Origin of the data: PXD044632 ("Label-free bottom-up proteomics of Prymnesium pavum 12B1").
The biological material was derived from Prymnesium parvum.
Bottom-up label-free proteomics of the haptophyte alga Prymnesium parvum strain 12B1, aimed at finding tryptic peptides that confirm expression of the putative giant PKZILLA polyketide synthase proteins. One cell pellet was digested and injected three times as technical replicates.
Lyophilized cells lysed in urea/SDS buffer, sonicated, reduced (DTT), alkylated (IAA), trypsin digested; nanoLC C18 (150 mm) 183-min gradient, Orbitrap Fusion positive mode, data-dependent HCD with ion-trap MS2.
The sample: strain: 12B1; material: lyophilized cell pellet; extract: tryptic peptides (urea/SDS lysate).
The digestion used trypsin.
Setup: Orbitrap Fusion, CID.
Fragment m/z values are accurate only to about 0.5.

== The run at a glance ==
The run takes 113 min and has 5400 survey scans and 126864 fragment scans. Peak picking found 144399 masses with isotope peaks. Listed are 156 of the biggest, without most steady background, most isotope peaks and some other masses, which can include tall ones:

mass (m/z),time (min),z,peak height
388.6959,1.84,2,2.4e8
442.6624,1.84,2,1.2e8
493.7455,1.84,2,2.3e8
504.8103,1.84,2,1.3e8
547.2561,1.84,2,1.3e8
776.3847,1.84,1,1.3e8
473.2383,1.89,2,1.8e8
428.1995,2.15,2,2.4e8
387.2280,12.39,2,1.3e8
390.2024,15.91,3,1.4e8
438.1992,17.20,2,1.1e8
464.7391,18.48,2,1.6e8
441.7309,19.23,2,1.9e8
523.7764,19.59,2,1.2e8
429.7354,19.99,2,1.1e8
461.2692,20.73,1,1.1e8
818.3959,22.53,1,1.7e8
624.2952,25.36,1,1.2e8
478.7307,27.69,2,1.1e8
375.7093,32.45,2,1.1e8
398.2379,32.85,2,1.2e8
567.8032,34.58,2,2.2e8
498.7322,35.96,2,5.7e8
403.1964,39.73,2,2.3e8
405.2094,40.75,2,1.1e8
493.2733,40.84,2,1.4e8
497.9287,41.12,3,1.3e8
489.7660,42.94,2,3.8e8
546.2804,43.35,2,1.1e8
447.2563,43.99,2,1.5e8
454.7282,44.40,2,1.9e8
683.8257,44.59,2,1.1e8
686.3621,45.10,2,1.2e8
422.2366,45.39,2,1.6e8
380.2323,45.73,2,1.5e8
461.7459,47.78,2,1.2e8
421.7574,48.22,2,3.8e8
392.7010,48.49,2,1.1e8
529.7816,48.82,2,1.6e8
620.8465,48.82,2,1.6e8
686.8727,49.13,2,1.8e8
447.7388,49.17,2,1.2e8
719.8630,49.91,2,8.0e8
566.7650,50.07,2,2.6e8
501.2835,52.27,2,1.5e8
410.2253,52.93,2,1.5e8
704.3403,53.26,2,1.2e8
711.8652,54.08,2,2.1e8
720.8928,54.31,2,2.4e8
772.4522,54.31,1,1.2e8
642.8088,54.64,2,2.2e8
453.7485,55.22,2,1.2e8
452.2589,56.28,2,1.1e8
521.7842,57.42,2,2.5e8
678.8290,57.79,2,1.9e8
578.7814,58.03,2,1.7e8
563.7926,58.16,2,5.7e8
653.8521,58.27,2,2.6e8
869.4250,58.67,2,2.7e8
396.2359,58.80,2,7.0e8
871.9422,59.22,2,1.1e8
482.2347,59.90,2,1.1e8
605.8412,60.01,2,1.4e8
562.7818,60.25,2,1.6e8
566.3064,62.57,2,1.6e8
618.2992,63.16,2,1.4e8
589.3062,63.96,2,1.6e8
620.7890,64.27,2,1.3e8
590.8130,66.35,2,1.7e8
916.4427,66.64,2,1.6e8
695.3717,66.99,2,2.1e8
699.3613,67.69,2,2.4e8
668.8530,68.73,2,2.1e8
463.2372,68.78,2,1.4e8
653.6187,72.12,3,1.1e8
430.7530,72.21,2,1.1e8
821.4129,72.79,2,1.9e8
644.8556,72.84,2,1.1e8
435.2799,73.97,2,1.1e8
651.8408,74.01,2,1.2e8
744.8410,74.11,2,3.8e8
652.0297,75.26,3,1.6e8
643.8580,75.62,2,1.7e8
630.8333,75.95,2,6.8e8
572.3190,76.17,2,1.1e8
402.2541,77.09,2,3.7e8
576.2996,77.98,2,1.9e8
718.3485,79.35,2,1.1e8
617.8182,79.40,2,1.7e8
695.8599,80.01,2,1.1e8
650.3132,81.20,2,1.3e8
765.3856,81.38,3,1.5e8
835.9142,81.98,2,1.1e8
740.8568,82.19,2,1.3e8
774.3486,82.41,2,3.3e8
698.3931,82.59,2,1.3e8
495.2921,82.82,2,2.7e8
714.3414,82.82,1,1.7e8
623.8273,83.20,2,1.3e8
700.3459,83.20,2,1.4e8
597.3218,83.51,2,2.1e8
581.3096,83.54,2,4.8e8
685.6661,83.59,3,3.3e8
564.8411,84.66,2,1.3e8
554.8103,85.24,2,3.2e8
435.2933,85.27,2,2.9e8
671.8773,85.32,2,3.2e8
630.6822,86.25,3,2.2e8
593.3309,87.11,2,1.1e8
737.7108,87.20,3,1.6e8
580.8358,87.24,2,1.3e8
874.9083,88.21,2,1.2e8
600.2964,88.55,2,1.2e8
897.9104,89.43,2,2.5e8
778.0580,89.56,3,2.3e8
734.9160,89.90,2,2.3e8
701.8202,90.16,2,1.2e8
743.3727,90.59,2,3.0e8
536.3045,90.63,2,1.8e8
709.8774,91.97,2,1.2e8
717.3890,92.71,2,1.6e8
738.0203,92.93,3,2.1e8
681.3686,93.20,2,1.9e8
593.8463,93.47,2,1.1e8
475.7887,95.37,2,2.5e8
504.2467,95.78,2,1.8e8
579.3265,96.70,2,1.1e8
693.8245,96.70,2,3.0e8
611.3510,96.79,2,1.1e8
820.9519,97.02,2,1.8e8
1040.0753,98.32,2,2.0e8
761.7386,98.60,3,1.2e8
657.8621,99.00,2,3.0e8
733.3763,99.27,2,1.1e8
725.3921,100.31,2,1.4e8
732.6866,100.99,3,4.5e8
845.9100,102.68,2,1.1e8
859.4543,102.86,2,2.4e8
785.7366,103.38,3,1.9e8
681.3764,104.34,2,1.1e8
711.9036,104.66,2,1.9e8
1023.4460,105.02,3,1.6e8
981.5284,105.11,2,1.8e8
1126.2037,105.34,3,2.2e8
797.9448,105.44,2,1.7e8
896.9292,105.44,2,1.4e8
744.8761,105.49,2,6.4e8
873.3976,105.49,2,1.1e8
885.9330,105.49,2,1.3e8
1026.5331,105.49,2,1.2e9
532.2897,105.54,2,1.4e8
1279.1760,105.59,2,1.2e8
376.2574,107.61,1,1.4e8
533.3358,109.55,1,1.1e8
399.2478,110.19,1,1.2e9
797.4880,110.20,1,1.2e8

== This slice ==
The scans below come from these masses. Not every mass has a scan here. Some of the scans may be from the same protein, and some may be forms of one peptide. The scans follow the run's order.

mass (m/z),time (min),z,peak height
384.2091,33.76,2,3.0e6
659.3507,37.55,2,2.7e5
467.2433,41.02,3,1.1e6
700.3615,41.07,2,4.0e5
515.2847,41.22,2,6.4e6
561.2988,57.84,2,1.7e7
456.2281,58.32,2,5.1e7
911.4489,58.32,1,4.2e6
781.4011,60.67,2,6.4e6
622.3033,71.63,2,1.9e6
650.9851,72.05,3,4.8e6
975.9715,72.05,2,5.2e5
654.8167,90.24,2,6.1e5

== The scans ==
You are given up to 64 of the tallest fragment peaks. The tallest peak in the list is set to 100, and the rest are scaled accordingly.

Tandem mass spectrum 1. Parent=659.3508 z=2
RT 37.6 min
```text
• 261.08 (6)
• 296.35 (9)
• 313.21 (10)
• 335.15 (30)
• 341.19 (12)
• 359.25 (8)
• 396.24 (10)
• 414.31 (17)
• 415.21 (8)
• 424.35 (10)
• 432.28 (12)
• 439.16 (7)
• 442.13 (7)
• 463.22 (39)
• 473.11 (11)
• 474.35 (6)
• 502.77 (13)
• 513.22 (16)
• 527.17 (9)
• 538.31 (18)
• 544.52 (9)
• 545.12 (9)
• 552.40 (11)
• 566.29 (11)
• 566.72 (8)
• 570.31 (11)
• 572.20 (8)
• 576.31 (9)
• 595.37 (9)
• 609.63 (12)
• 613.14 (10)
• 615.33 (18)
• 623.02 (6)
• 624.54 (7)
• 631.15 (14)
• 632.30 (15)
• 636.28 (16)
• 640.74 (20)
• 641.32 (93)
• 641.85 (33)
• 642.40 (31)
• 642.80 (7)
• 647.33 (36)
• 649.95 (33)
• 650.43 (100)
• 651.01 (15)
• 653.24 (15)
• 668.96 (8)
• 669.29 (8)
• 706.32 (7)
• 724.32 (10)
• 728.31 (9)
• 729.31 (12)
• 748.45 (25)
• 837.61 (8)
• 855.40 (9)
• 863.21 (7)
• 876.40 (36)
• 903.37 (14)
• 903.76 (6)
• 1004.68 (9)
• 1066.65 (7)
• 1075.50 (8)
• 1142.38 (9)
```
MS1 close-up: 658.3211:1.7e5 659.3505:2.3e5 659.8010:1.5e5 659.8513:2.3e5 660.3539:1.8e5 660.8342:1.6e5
Ranking:
- ELAQQTALQTSK [99%]
Source protein: RNA helicase (AB1Y20_023400, A0AB34JED4)
Peak identities:
* 335.15 = y3
* 439.16 = y8 2+
* 442.13 = b4
* 463.22 = y4
* 502.77 = y9 2+
* 538.31 = y10 2+
* 570.31 = b5
* 576.31 = y5
* 647.33 = y6
* 650.43 = precursor-H2O 2+
* 653.24 = b6-H2O
* 724.32 = b7-H2O
* 748.45 = y7
* 855.40 = b8
* 876.40 = y8
* 1066.65 = b10-H2O
* 1075.50 = y10

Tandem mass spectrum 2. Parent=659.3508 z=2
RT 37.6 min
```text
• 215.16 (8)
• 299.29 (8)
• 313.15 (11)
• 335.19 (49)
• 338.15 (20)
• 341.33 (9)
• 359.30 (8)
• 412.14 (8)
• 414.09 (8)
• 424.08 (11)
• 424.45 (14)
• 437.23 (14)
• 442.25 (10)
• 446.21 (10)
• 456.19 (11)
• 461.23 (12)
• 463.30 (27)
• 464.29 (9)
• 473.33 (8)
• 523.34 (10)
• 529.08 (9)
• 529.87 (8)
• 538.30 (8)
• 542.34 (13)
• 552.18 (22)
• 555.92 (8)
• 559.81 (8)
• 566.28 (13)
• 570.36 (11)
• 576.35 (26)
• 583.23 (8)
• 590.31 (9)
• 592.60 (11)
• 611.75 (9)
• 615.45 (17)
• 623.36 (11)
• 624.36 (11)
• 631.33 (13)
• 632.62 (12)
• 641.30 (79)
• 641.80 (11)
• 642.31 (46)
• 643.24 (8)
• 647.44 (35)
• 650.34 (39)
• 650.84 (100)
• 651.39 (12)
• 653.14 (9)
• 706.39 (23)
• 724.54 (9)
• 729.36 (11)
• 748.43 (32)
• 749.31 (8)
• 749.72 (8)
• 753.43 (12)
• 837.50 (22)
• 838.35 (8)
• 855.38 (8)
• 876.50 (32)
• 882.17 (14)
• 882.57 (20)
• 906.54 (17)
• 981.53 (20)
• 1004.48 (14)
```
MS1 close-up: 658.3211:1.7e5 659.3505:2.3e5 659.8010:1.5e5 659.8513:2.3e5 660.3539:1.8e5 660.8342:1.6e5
Same precursor as scan 1 and at about the same time. Shared peaks include scan 1's b8, y3, y4, y5, y6, y7, y8 and y10 2+.
Ranking:
- ELAQQTALQTSK [99%]
Source protein: RNA helicase (AB1Y20_023400, A0AB34JED4)
Peak identities:
* 215.16 = a2
* 335.19 = y3
* 442.25 = b4
* 446.21 = y4-NH3
* 463.30 = y4
* 464.29 = y4 isotope
* 538.30 = y10 2+
* 542.34 = a5
* 570.36 = b5
* 576.35 = y5
* 647.44 = y6
* 650.84 = precursor-H2O 2+
* 748.43 = y7
* 749.31 = y7 isotope
* 837.50 = b8-H2O
* 855.38 = b8
* 876.50 = y8
* 1004.48 = y9

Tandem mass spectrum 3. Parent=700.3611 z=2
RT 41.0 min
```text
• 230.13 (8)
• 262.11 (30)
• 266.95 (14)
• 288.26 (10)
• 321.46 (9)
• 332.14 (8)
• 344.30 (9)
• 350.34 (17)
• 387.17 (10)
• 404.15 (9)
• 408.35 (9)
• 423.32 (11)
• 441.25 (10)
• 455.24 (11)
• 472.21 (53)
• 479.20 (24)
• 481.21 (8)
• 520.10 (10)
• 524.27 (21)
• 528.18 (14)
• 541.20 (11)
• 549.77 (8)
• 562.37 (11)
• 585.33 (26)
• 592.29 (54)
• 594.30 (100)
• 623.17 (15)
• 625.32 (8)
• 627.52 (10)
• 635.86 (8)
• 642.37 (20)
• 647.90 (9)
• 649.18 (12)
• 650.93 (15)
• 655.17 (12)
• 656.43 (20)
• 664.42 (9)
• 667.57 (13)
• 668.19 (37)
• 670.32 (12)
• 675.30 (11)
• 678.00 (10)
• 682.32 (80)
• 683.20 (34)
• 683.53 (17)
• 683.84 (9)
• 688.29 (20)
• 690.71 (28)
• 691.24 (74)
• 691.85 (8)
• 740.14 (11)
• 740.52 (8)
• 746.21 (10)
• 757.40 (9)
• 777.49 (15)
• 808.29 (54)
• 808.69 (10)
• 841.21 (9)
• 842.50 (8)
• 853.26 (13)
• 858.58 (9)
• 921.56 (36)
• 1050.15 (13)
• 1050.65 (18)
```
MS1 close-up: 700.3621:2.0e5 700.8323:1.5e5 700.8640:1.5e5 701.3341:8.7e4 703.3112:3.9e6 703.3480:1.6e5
Ranking:
- VLHEIGQVTM(+15.99)EK [99%]
Source protein: Protochlorophyllide reductase (AB1Y20_007409, A0AB34IXR2)
Peak identities:
* 332.14 = b3-H2O
* 350.34 = b3
* 423.32 = y3
* 479.20 = b4
* 524.27 = y4
* 592.29 = b5
* 594.30 = y10 2+
* 623.17 = y5
* 650.93 = y11 2+
* 691.24 = precursor-H2O 2+
* 777.49 = b7
* 808.29 = y7
* 858.58 = b8-H2O
* 921.56 = y8
* 1050.65 = y9

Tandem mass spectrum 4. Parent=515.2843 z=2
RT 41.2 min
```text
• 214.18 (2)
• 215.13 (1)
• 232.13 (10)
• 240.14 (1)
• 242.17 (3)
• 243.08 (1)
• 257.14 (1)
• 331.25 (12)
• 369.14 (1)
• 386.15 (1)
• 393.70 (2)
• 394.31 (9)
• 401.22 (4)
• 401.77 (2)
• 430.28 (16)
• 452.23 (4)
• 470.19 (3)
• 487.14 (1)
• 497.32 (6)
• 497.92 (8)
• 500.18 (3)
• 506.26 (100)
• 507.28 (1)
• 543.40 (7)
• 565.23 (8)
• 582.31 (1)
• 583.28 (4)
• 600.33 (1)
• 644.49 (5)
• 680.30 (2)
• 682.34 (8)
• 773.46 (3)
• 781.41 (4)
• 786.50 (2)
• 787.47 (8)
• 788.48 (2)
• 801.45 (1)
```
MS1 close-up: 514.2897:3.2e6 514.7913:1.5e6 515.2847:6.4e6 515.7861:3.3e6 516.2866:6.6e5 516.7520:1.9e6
Ranking:
- QGAETIVVGR [99%]
Source protein: Protochlorophyllide reductase (AB1Y20_007409, A0AB34IXR2)
Peak identities:
* 214.18 = y2-H2O
* 232.13 = y2
* 240.14 = b3-NH3
* 257.14 = b3
* 331.25 = y3
* 369.14 = b4-NH3
* 386.15 = b4
* 430.28 = y4
* 470.19 = b5-NH3
* 506.26 = precursor-H2O 2+
* 543.40 = y5
* 582.31 = b6-H2O
* 583.28 = b6-NH3
* 600.33 = b6
* 644.49 = y6
* 682.34 = b7-NH3
* 773.46 = y7
* 781.41 = b8-NH3

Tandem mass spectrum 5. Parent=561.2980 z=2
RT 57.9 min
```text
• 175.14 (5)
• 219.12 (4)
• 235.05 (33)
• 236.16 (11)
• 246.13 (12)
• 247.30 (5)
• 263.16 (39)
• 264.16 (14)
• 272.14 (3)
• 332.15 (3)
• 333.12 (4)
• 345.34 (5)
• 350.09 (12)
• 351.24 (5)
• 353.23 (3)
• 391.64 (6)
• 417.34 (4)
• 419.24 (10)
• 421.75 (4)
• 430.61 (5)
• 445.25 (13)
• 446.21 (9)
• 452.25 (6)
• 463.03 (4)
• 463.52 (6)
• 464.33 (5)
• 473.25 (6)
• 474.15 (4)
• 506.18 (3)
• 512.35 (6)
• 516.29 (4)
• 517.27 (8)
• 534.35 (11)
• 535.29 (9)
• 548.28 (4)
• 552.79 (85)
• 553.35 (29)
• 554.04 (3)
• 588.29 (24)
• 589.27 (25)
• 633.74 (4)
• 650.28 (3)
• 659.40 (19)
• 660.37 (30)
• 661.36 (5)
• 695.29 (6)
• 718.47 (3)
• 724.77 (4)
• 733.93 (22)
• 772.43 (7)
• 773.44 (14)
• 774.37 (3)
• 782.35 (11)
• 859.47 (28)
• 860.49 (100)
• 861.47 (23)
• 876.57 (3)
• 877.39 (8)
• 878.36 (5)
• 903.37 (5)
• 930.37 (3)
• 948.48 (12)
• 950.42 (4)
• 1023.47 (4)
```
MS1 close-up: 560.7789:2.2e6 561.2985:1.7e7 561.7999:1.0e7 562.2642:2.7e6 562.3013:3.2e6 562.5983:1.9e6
Ranking:
- VYSLADQVAR [99%]
Source protein: Protochlorophyllide reductase (AB1Y20_007409, A0AB34IXR2)
Peak identities:
* 175.14 = y1
* 235.05 = a2
* 246.13 = y2
* 263.16 = b2
* 332.15 = b3-H2O
* 345.34 = y3
* 350.09 = b3
* 445.25 = b4-H2O
* 473.25 = y4
* 516.29 = b5-H2O
* 534.35 = b5
* 588.29 = y5
* 659.40 = y6
* 772.43 = y7
* 859.47 = y8
* 876.57 = b8
* 930.37 = b9-NH3

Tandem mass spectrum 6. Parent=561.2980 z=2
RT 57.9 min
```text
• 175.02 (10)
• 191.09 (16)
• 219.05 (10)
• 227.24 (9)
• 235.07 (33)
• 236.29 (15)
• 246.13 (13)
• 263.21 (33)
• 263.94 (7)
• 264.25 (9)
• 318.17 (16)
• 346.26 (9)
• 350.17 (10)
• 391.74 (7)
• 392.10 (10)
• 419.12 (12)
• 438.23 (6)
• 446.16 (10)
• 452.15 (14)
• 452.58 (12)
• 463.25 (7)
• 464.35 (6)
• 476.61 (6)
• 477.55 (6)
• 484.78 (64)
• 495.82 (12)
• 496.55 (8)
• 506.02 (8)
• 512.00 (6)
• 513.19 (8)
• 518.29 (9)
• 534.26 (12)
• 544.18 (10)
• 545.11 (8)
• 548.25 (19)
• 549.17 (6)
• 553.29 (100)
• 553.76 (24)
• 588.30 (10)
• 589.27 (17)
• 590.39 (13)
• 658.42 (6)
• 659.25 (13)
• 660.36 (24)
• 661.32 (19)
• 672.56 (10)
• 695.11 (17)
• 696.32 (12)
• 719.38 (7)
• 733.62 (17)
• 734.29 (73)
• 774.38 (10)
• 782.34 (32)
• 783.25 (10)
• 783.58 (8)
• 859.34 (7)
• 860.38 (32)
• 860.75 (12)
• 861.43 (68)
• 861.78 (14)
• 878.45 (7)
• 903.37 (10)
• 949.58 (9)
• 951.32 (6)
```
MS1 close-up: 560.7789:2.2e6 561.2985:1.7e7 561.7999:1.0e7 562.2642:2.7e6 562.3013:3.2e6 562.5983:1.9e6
The same precursor as scan 5 and at about the same time. The peaks in common include that scan's b2, b3, b5, y1, y2, y5 and y6.
Ranking:
- VYSLADQVAR [90%]
Source protein: Protochlorophyllide reductase (AB1Y20_007409, A0AB34IXR2)
Peak identities:
* 175.02 = y1
* 235.07 = a2
* 246.13 = y2
* 263.21 = b2
* 350.17 = b3
* 463.25 = b4
* 512.00 = y9 2+
* 534.26 = b5
* 588.30 = y5
* 659.25 = y6

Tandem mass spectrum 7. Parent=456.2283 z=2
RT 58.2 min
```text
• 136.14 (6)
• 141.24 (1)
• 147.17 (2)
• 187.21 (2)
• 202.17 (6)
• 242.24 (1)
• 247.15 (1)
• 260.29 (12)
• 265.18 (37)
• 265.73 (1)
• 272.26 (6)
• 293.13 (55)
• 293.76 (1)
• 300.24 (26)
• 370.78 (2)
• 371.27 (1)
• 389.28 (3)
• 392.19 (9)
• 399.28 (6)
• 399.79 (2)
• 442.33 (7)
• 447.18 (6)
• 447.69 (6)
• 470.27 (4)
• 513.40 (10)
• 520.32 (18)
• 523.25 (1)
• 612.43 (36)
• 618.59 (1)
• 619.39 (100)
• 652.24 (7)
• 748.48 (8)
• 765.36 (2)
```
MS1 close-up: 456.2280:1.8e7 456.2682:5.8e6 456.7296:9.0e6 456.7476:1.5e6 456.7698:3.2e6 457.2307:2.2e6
Ranking:
- YEVMEIK [99%]
Source protein: Uncharacterized protein (AB1Y20_019997, A0AB34JTY3)
Peak identities:
* 147.17 = y1
* 242.24 = y2-H2O
* 260.29 = y2
* 265.18 = a2
* 293.13 = b2
* 389.28 = y3
* 392.19 = b3
* 447.18 = precursor-H2O 2+
* 520.32 = y4
* 523.25 = b4
* 619.39 = y5
* 652.24 = b5
* 748.48 = y6
* 765.36 = b6

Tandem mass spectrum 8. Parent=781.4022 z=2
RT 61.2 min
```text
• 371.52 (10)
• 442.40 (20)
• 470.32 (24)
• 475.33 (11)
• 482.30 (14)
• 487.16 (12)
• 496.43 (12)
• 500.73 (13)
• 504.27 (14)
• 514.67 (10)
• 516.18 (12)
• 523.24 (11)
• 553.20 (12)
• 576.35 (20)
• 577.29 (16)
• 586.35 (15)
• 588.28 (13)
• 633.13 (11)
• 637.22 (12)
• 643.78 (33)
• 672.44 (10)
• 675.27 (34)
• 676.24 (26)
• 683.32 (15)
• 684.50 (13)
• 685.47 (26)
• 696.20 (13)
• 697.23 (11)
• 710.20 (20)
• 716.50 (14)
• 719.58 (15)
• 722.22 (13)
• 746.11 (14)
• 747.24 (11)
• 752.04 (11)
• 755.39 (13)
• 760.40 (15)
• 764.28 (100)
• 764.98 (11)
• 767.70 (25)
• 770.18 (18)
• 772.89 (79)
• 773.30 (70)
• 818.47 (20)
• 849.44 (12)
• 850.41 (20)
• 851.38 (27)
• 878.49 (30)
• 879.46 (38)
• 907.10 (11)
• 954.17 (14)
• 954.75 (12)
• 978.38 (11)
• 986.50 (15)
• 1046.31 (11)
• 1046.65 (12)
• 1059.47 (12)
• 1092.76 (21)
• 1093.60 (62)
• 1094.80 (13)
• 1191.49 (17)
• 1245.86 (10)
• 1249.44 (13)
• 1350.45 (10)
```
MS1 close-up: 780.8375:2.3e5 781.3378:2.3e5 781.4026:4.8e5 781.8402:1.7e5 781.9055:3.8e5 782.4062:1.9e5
Ranking:
- VITGVDVTDSASVNGK [90%]
Source protein: Protochlorophyllide reductase (AB1Y20_007409, A0AB34IXR2)
Peak identities:
* 442.40 = a5
* 470.32 = b5
* 504.27 = y5
* 675.27 = y14 2+
* 760.40 = y8-NH3
* 773.30 = precursor-NH3 2+
* 878.49 = y9
* 1191.49 = y12

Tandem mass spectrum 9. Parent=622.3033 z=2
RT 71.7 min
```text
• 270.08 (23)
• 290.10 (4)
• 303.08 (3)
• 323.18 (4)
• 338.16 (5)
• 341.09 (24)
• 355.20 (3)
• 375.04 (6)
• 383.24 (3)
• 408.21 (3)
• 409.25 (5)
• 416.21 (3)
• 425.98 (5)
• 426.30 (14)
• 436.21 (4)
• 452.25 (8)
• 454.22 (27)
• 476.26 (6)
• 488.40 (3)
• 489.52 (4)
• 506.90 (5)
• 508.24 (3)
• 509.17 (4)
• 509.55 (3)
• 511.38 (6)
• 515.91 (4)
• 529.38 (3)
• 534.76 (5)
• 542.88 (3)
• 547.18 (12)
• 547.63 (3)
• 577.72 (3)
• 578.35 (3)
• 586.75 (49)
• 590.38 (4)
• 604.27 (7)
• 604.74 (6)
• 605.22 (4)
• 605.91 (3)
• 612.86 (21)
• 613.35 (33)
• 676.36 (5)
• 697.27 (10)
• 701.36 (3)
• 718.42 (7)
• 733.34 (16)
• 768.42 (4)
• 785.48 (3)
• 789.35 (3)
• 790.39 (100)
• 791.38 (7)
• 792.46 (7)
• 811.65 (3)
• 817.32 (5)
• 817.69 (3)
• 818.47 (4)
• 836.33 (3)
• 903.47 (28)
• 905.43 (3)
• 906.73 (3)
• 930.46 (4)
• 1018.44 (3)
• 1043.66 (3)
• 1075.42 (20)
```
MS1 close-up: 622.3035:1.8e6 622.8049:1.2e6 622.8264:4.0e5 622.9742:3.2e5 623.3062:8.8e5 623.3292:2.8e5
Ranking:
- APGDIGGEAW(+15.99)VR [60%]
- none of these [40%]
Source protein: Uncharacterized protein (AB1Y20_019997, A0AB34JTY3), if the peptide is right
Peak identities:
* 323.18 = b4-H2O
* 341.09 = b4
* 426.30 = a5
* 436.21 = b5-H2O
* 452.25 = y8 2+
* 454.22 = b5
* 476.26 = y3
* 511.38 = b6
* 547.18 = y4
* 586.75 = y11 2+
* 613.35 = precursor-H2O 2+
* 676.36 = y5
* 697.27 = b8
* 733.34 = y6
* 768.42 = b9
* 790.39 = y7
* 791.38 = y7 isotope
* 903.47 = y8
* 1018.44 = y9
* 1075.42 = y10

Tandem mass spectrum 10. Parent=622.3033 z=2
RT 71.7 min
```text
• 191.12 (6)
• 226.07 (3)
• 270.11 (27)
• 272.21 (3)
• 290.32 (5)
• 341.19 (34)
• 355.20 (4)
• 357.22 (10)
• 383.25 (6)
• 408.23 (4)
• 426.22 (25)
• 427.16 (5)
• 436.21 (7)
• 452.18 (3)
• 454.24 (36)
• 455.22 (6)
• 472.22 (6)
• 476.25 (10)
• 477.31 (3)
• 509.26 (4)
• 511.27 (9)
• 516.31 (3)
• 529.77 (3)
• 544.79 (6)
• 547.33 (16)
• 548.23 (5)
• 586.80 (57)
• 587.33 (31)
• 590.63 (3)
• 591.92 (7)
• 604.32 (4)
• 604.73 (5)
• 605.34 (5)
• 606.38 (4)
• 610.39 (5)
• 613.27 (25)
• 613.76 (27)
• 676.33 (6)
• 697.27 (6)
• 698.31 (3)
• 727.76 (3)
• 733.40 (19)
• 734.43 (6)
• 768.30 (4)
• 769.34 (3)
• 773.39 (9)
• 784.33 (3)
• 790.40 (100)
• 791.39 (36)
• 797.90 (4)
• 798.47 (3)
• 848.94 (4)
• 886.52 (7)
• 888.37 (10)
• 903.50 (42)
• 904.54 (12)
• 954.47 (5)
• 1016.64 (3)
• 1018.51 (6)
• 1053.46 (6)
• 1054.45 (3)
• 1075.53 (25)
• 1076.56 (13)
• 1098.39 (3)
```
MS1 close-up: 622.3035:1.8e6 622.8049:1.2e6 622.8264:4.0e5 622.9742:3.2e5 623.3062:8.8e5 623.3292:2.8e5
Ranking: none found

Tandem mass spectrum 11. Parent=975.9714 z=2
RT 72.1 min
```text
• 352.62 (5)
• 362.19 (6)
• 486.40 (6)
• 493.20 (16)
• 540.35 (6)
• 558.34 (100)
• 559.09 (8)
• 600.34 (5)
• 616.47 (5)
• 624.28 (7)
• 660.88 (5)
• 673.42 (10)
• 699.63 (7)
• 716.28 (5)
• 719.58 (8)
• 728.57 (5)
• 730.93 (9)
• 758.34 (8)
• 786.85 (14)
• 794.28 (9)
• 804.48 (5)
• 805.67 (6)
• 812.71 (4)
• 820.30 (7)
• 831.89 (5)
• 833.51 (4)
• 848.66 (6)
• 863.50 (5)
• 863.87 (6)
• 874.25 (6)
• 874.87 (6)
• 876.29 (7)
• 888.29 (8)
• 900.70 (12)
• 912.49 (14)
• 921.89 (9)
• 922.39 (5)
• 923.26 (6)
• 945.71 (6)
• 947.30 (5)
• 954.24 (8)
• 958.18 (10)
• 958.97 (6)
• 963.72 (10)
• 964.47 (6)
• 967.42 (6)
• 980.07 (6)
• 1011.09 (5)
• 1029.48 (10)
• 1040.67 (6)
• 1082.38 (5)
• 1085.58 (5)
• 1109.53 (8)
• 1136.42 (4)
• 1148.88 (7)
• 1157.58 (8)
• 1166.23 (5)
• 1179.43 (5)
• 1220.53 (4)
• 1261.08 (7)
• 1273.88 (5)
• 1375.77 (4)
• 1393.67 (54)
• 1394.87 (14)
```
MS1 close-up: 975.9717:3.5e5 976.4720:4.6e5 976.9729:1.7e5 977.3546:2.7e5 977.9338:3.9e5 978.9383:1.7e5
Ranking:
- YSEIWDKEGAVDPSVGAK [90%]
Source protein: Protochlorophyllide reductase (AB1Y20_007409, A0AB34IXR2)
Peak identities:
* 362.19 = b3-H2O
* 493.20 = b4
* 540.35 = y6-H2O
* 558.34 = y6
* 673.42 = y7
* 786.85 = y15 2+
* 794.28 = b6
* 922.39 = b7
* 1029.48 = y11
* 1157.58 = y12
* 1179.43 = b10
* 1393.67 = b12

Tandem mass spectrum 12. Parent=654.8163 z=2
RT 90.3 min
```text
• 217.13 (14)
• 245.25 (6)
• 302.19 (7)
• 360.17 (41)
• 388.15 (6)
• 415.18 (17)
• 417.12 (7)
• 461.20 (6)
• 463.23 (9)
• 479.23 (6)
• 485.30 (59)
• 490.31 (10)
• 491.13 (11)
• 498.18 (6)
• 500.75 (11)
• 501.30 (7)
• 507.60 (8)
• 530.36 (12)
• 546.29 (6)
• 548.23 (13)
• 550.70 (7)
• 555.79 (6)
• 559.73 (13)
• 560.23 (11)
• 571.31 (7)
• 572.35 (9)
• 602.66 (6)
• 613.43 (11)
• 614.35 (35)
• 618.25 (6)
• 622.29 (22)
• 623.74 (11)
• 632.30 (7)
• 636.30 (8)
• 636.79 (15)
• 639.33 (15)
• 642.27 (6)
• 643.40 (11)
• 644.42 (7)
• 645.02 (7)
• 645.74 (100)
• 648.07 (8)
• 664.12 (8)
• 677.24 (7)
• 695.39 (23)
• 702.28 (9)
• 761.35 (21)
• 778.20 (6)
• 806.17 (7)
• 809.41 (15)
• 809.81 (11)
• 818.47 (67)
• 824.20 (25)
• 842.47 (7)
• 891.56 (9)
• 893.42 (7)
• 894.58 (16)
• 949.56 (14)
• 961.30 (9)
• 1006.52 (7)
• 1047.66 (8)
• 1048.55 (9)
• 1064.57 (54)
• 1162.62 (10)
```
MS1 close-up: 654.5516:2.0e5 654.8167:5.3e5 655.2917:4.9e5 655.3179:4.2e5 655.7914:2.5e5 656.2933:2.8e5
Ranking:
- MLDMGFEPQLK [99%]
Source protein: RNA helicase (AB1Y20_023400, A0AB34JED4)
Peak identities:
* 217.13 = a2
* 245.25 = b2
* 360.17 = b3
* 388.15 = y3
* 463.23 = a4
* 485.30 = y4
* 491.13 = b4
* 530.36 = b5-H2O
* 548.23 = b5
* 614.35 = y5
* 645.74 = precursor-H2O 2+
* 677.24 = b6-H2O
* 695.39 = b6
* 761.35 = y6
* 818.47 = y7
* 824.20 = b7
* 893.42 = a8
* 949.56 = y8
* 1064.57 = y9
* 1162.62 = b10

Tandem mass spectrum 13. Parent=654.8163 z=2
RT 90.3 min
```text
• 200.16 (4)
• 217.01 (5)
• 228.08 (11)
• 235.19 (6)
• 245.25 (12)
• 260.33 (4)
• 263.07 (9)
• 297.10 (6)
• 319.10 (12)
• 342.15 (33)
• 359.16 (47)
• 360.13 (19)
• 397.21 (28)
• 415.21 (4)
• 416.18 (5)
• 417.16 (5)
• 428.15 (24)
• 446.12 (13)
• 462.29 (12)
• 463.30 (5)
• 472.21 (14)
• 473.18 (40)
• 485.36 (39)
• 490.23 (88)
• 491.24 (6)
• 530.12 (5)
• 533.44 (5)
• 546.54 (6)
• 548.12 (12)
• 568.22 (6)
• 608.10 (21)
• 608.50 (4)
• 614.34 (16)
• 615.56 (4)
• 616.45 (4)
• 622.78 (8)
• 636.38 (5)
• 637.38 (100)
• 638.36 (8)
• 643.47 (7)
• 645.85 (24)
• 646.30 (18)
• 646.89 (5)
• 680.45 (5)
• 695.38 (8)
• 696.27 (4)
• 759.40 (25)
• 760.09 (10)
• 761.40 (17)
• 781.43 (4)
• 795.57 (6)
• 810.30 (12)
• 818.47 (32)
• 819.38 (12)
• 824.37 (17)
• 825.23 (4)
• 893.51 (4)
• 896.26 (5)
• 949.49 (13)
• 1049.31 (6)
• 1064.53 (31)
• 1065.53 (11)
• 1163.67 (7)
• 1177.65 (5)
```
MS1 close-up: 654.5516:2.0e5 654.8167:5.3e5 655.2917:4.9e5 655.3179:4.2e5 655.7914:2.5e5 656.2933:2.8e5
The same precursor as scan 12 and at about the same time. Recurring here: that scan's b6, b7, y4, y5, y6, y7, y8 and y9.
Ranking:
- MLDMGFEPQLK [99%]
Source protein: RNA helicase (AB1Y20_023400, A0AB34JED4)
Peak identities:
* 228.08 = b2-NH3
* 245.25 = b2
* 260.33 = y2
* 342.15 = b3-H2O
* 360.13 = b3
* 473.18 = b4-H2O
* 485.36 = y4
* 491.24 = b4
* 530.12 = b5-H2O
* 548.12 = b5
* 614.34 = y5
* 645.85 = precursor-H2O 2+
* 695.38 = b6
* 696.27 = b6 isotope
* 761.40 = y6
* 818.47 = y7
* 819.38 = y7 isotope
* 824.37 = b7
* 825.23 = b7 isotope
* 949.49 = y8
* 1049.31 = b9
* 1064.53 = y9
* 1065.53 = y9 isotope
* 1177.65 = y10

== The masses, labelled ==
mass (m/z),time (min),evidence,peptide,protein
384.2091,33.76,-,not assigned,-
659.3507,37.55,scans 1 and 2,ELAQQTALQTSK,RNA helicase (A0AB34JED4)
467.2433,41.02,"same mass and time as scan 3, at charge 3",VLHEIGQVTM(+15.99)EK,Protochlorophyllide reductase (A0AB34IXR2)
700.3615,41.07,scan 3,VLHEIGQVTM(+15.99)EK,Protochlorophyllide reductase (A0AB34IXR2)
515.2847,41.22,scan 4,QGAETIVVGR,Protochlorophyllide reductase (A0AB34IXR2)
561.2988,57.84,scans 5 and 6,VYSLADQVAR,Protochlorophyllide reductase (A0AB34IXR2)
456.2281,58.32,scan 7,YEVMEIK,Uncharacterized protein (A0AB34JTY3)
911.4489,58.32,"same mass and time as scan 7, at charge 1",YEVMEIK,Uncharacterized protein (A0AB34JTY3)
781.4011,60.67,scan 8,VITGVDVTDSASVNGK,Protochlorophyllide reductase (A0AB34IXR2)
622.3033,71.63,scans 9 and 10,APGDIGGEAW(+15.99)VR (uncertain),"Uncharacterized protein (A0AB34JTY3), if the peptide is right"
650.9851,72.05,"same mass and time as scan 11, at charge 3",YSEIWDKEGAVDPSVGAK,Protochlorophyllide reductase (A0AB34IXR2)
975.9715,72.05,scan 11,YSEIWDKEGAVDPSVGAK,Protochlorophyllide reductase (A0AB34IXR2)
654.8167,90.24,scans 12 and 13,MLDMGFEPQLK,RNA helicase (A0AB34JED4)

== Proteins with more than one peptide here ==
- Scans 1, 2, 12 and 13: 2 peptides of RNA helicase (AB1Y20_023400, A0AB34JED4). These scans cover residues 175-186 and 251-261 of its 507 residues.
- Scans 3, 4, 5, 6, 8 and 11: 5 peptides of Protochlorophyllide reductase (AB1Y20_007409, A0AB34IXR2). These scans cover residues 59-68, 117-126, 139-154, 282-299 and 301-312 of its 327 residues.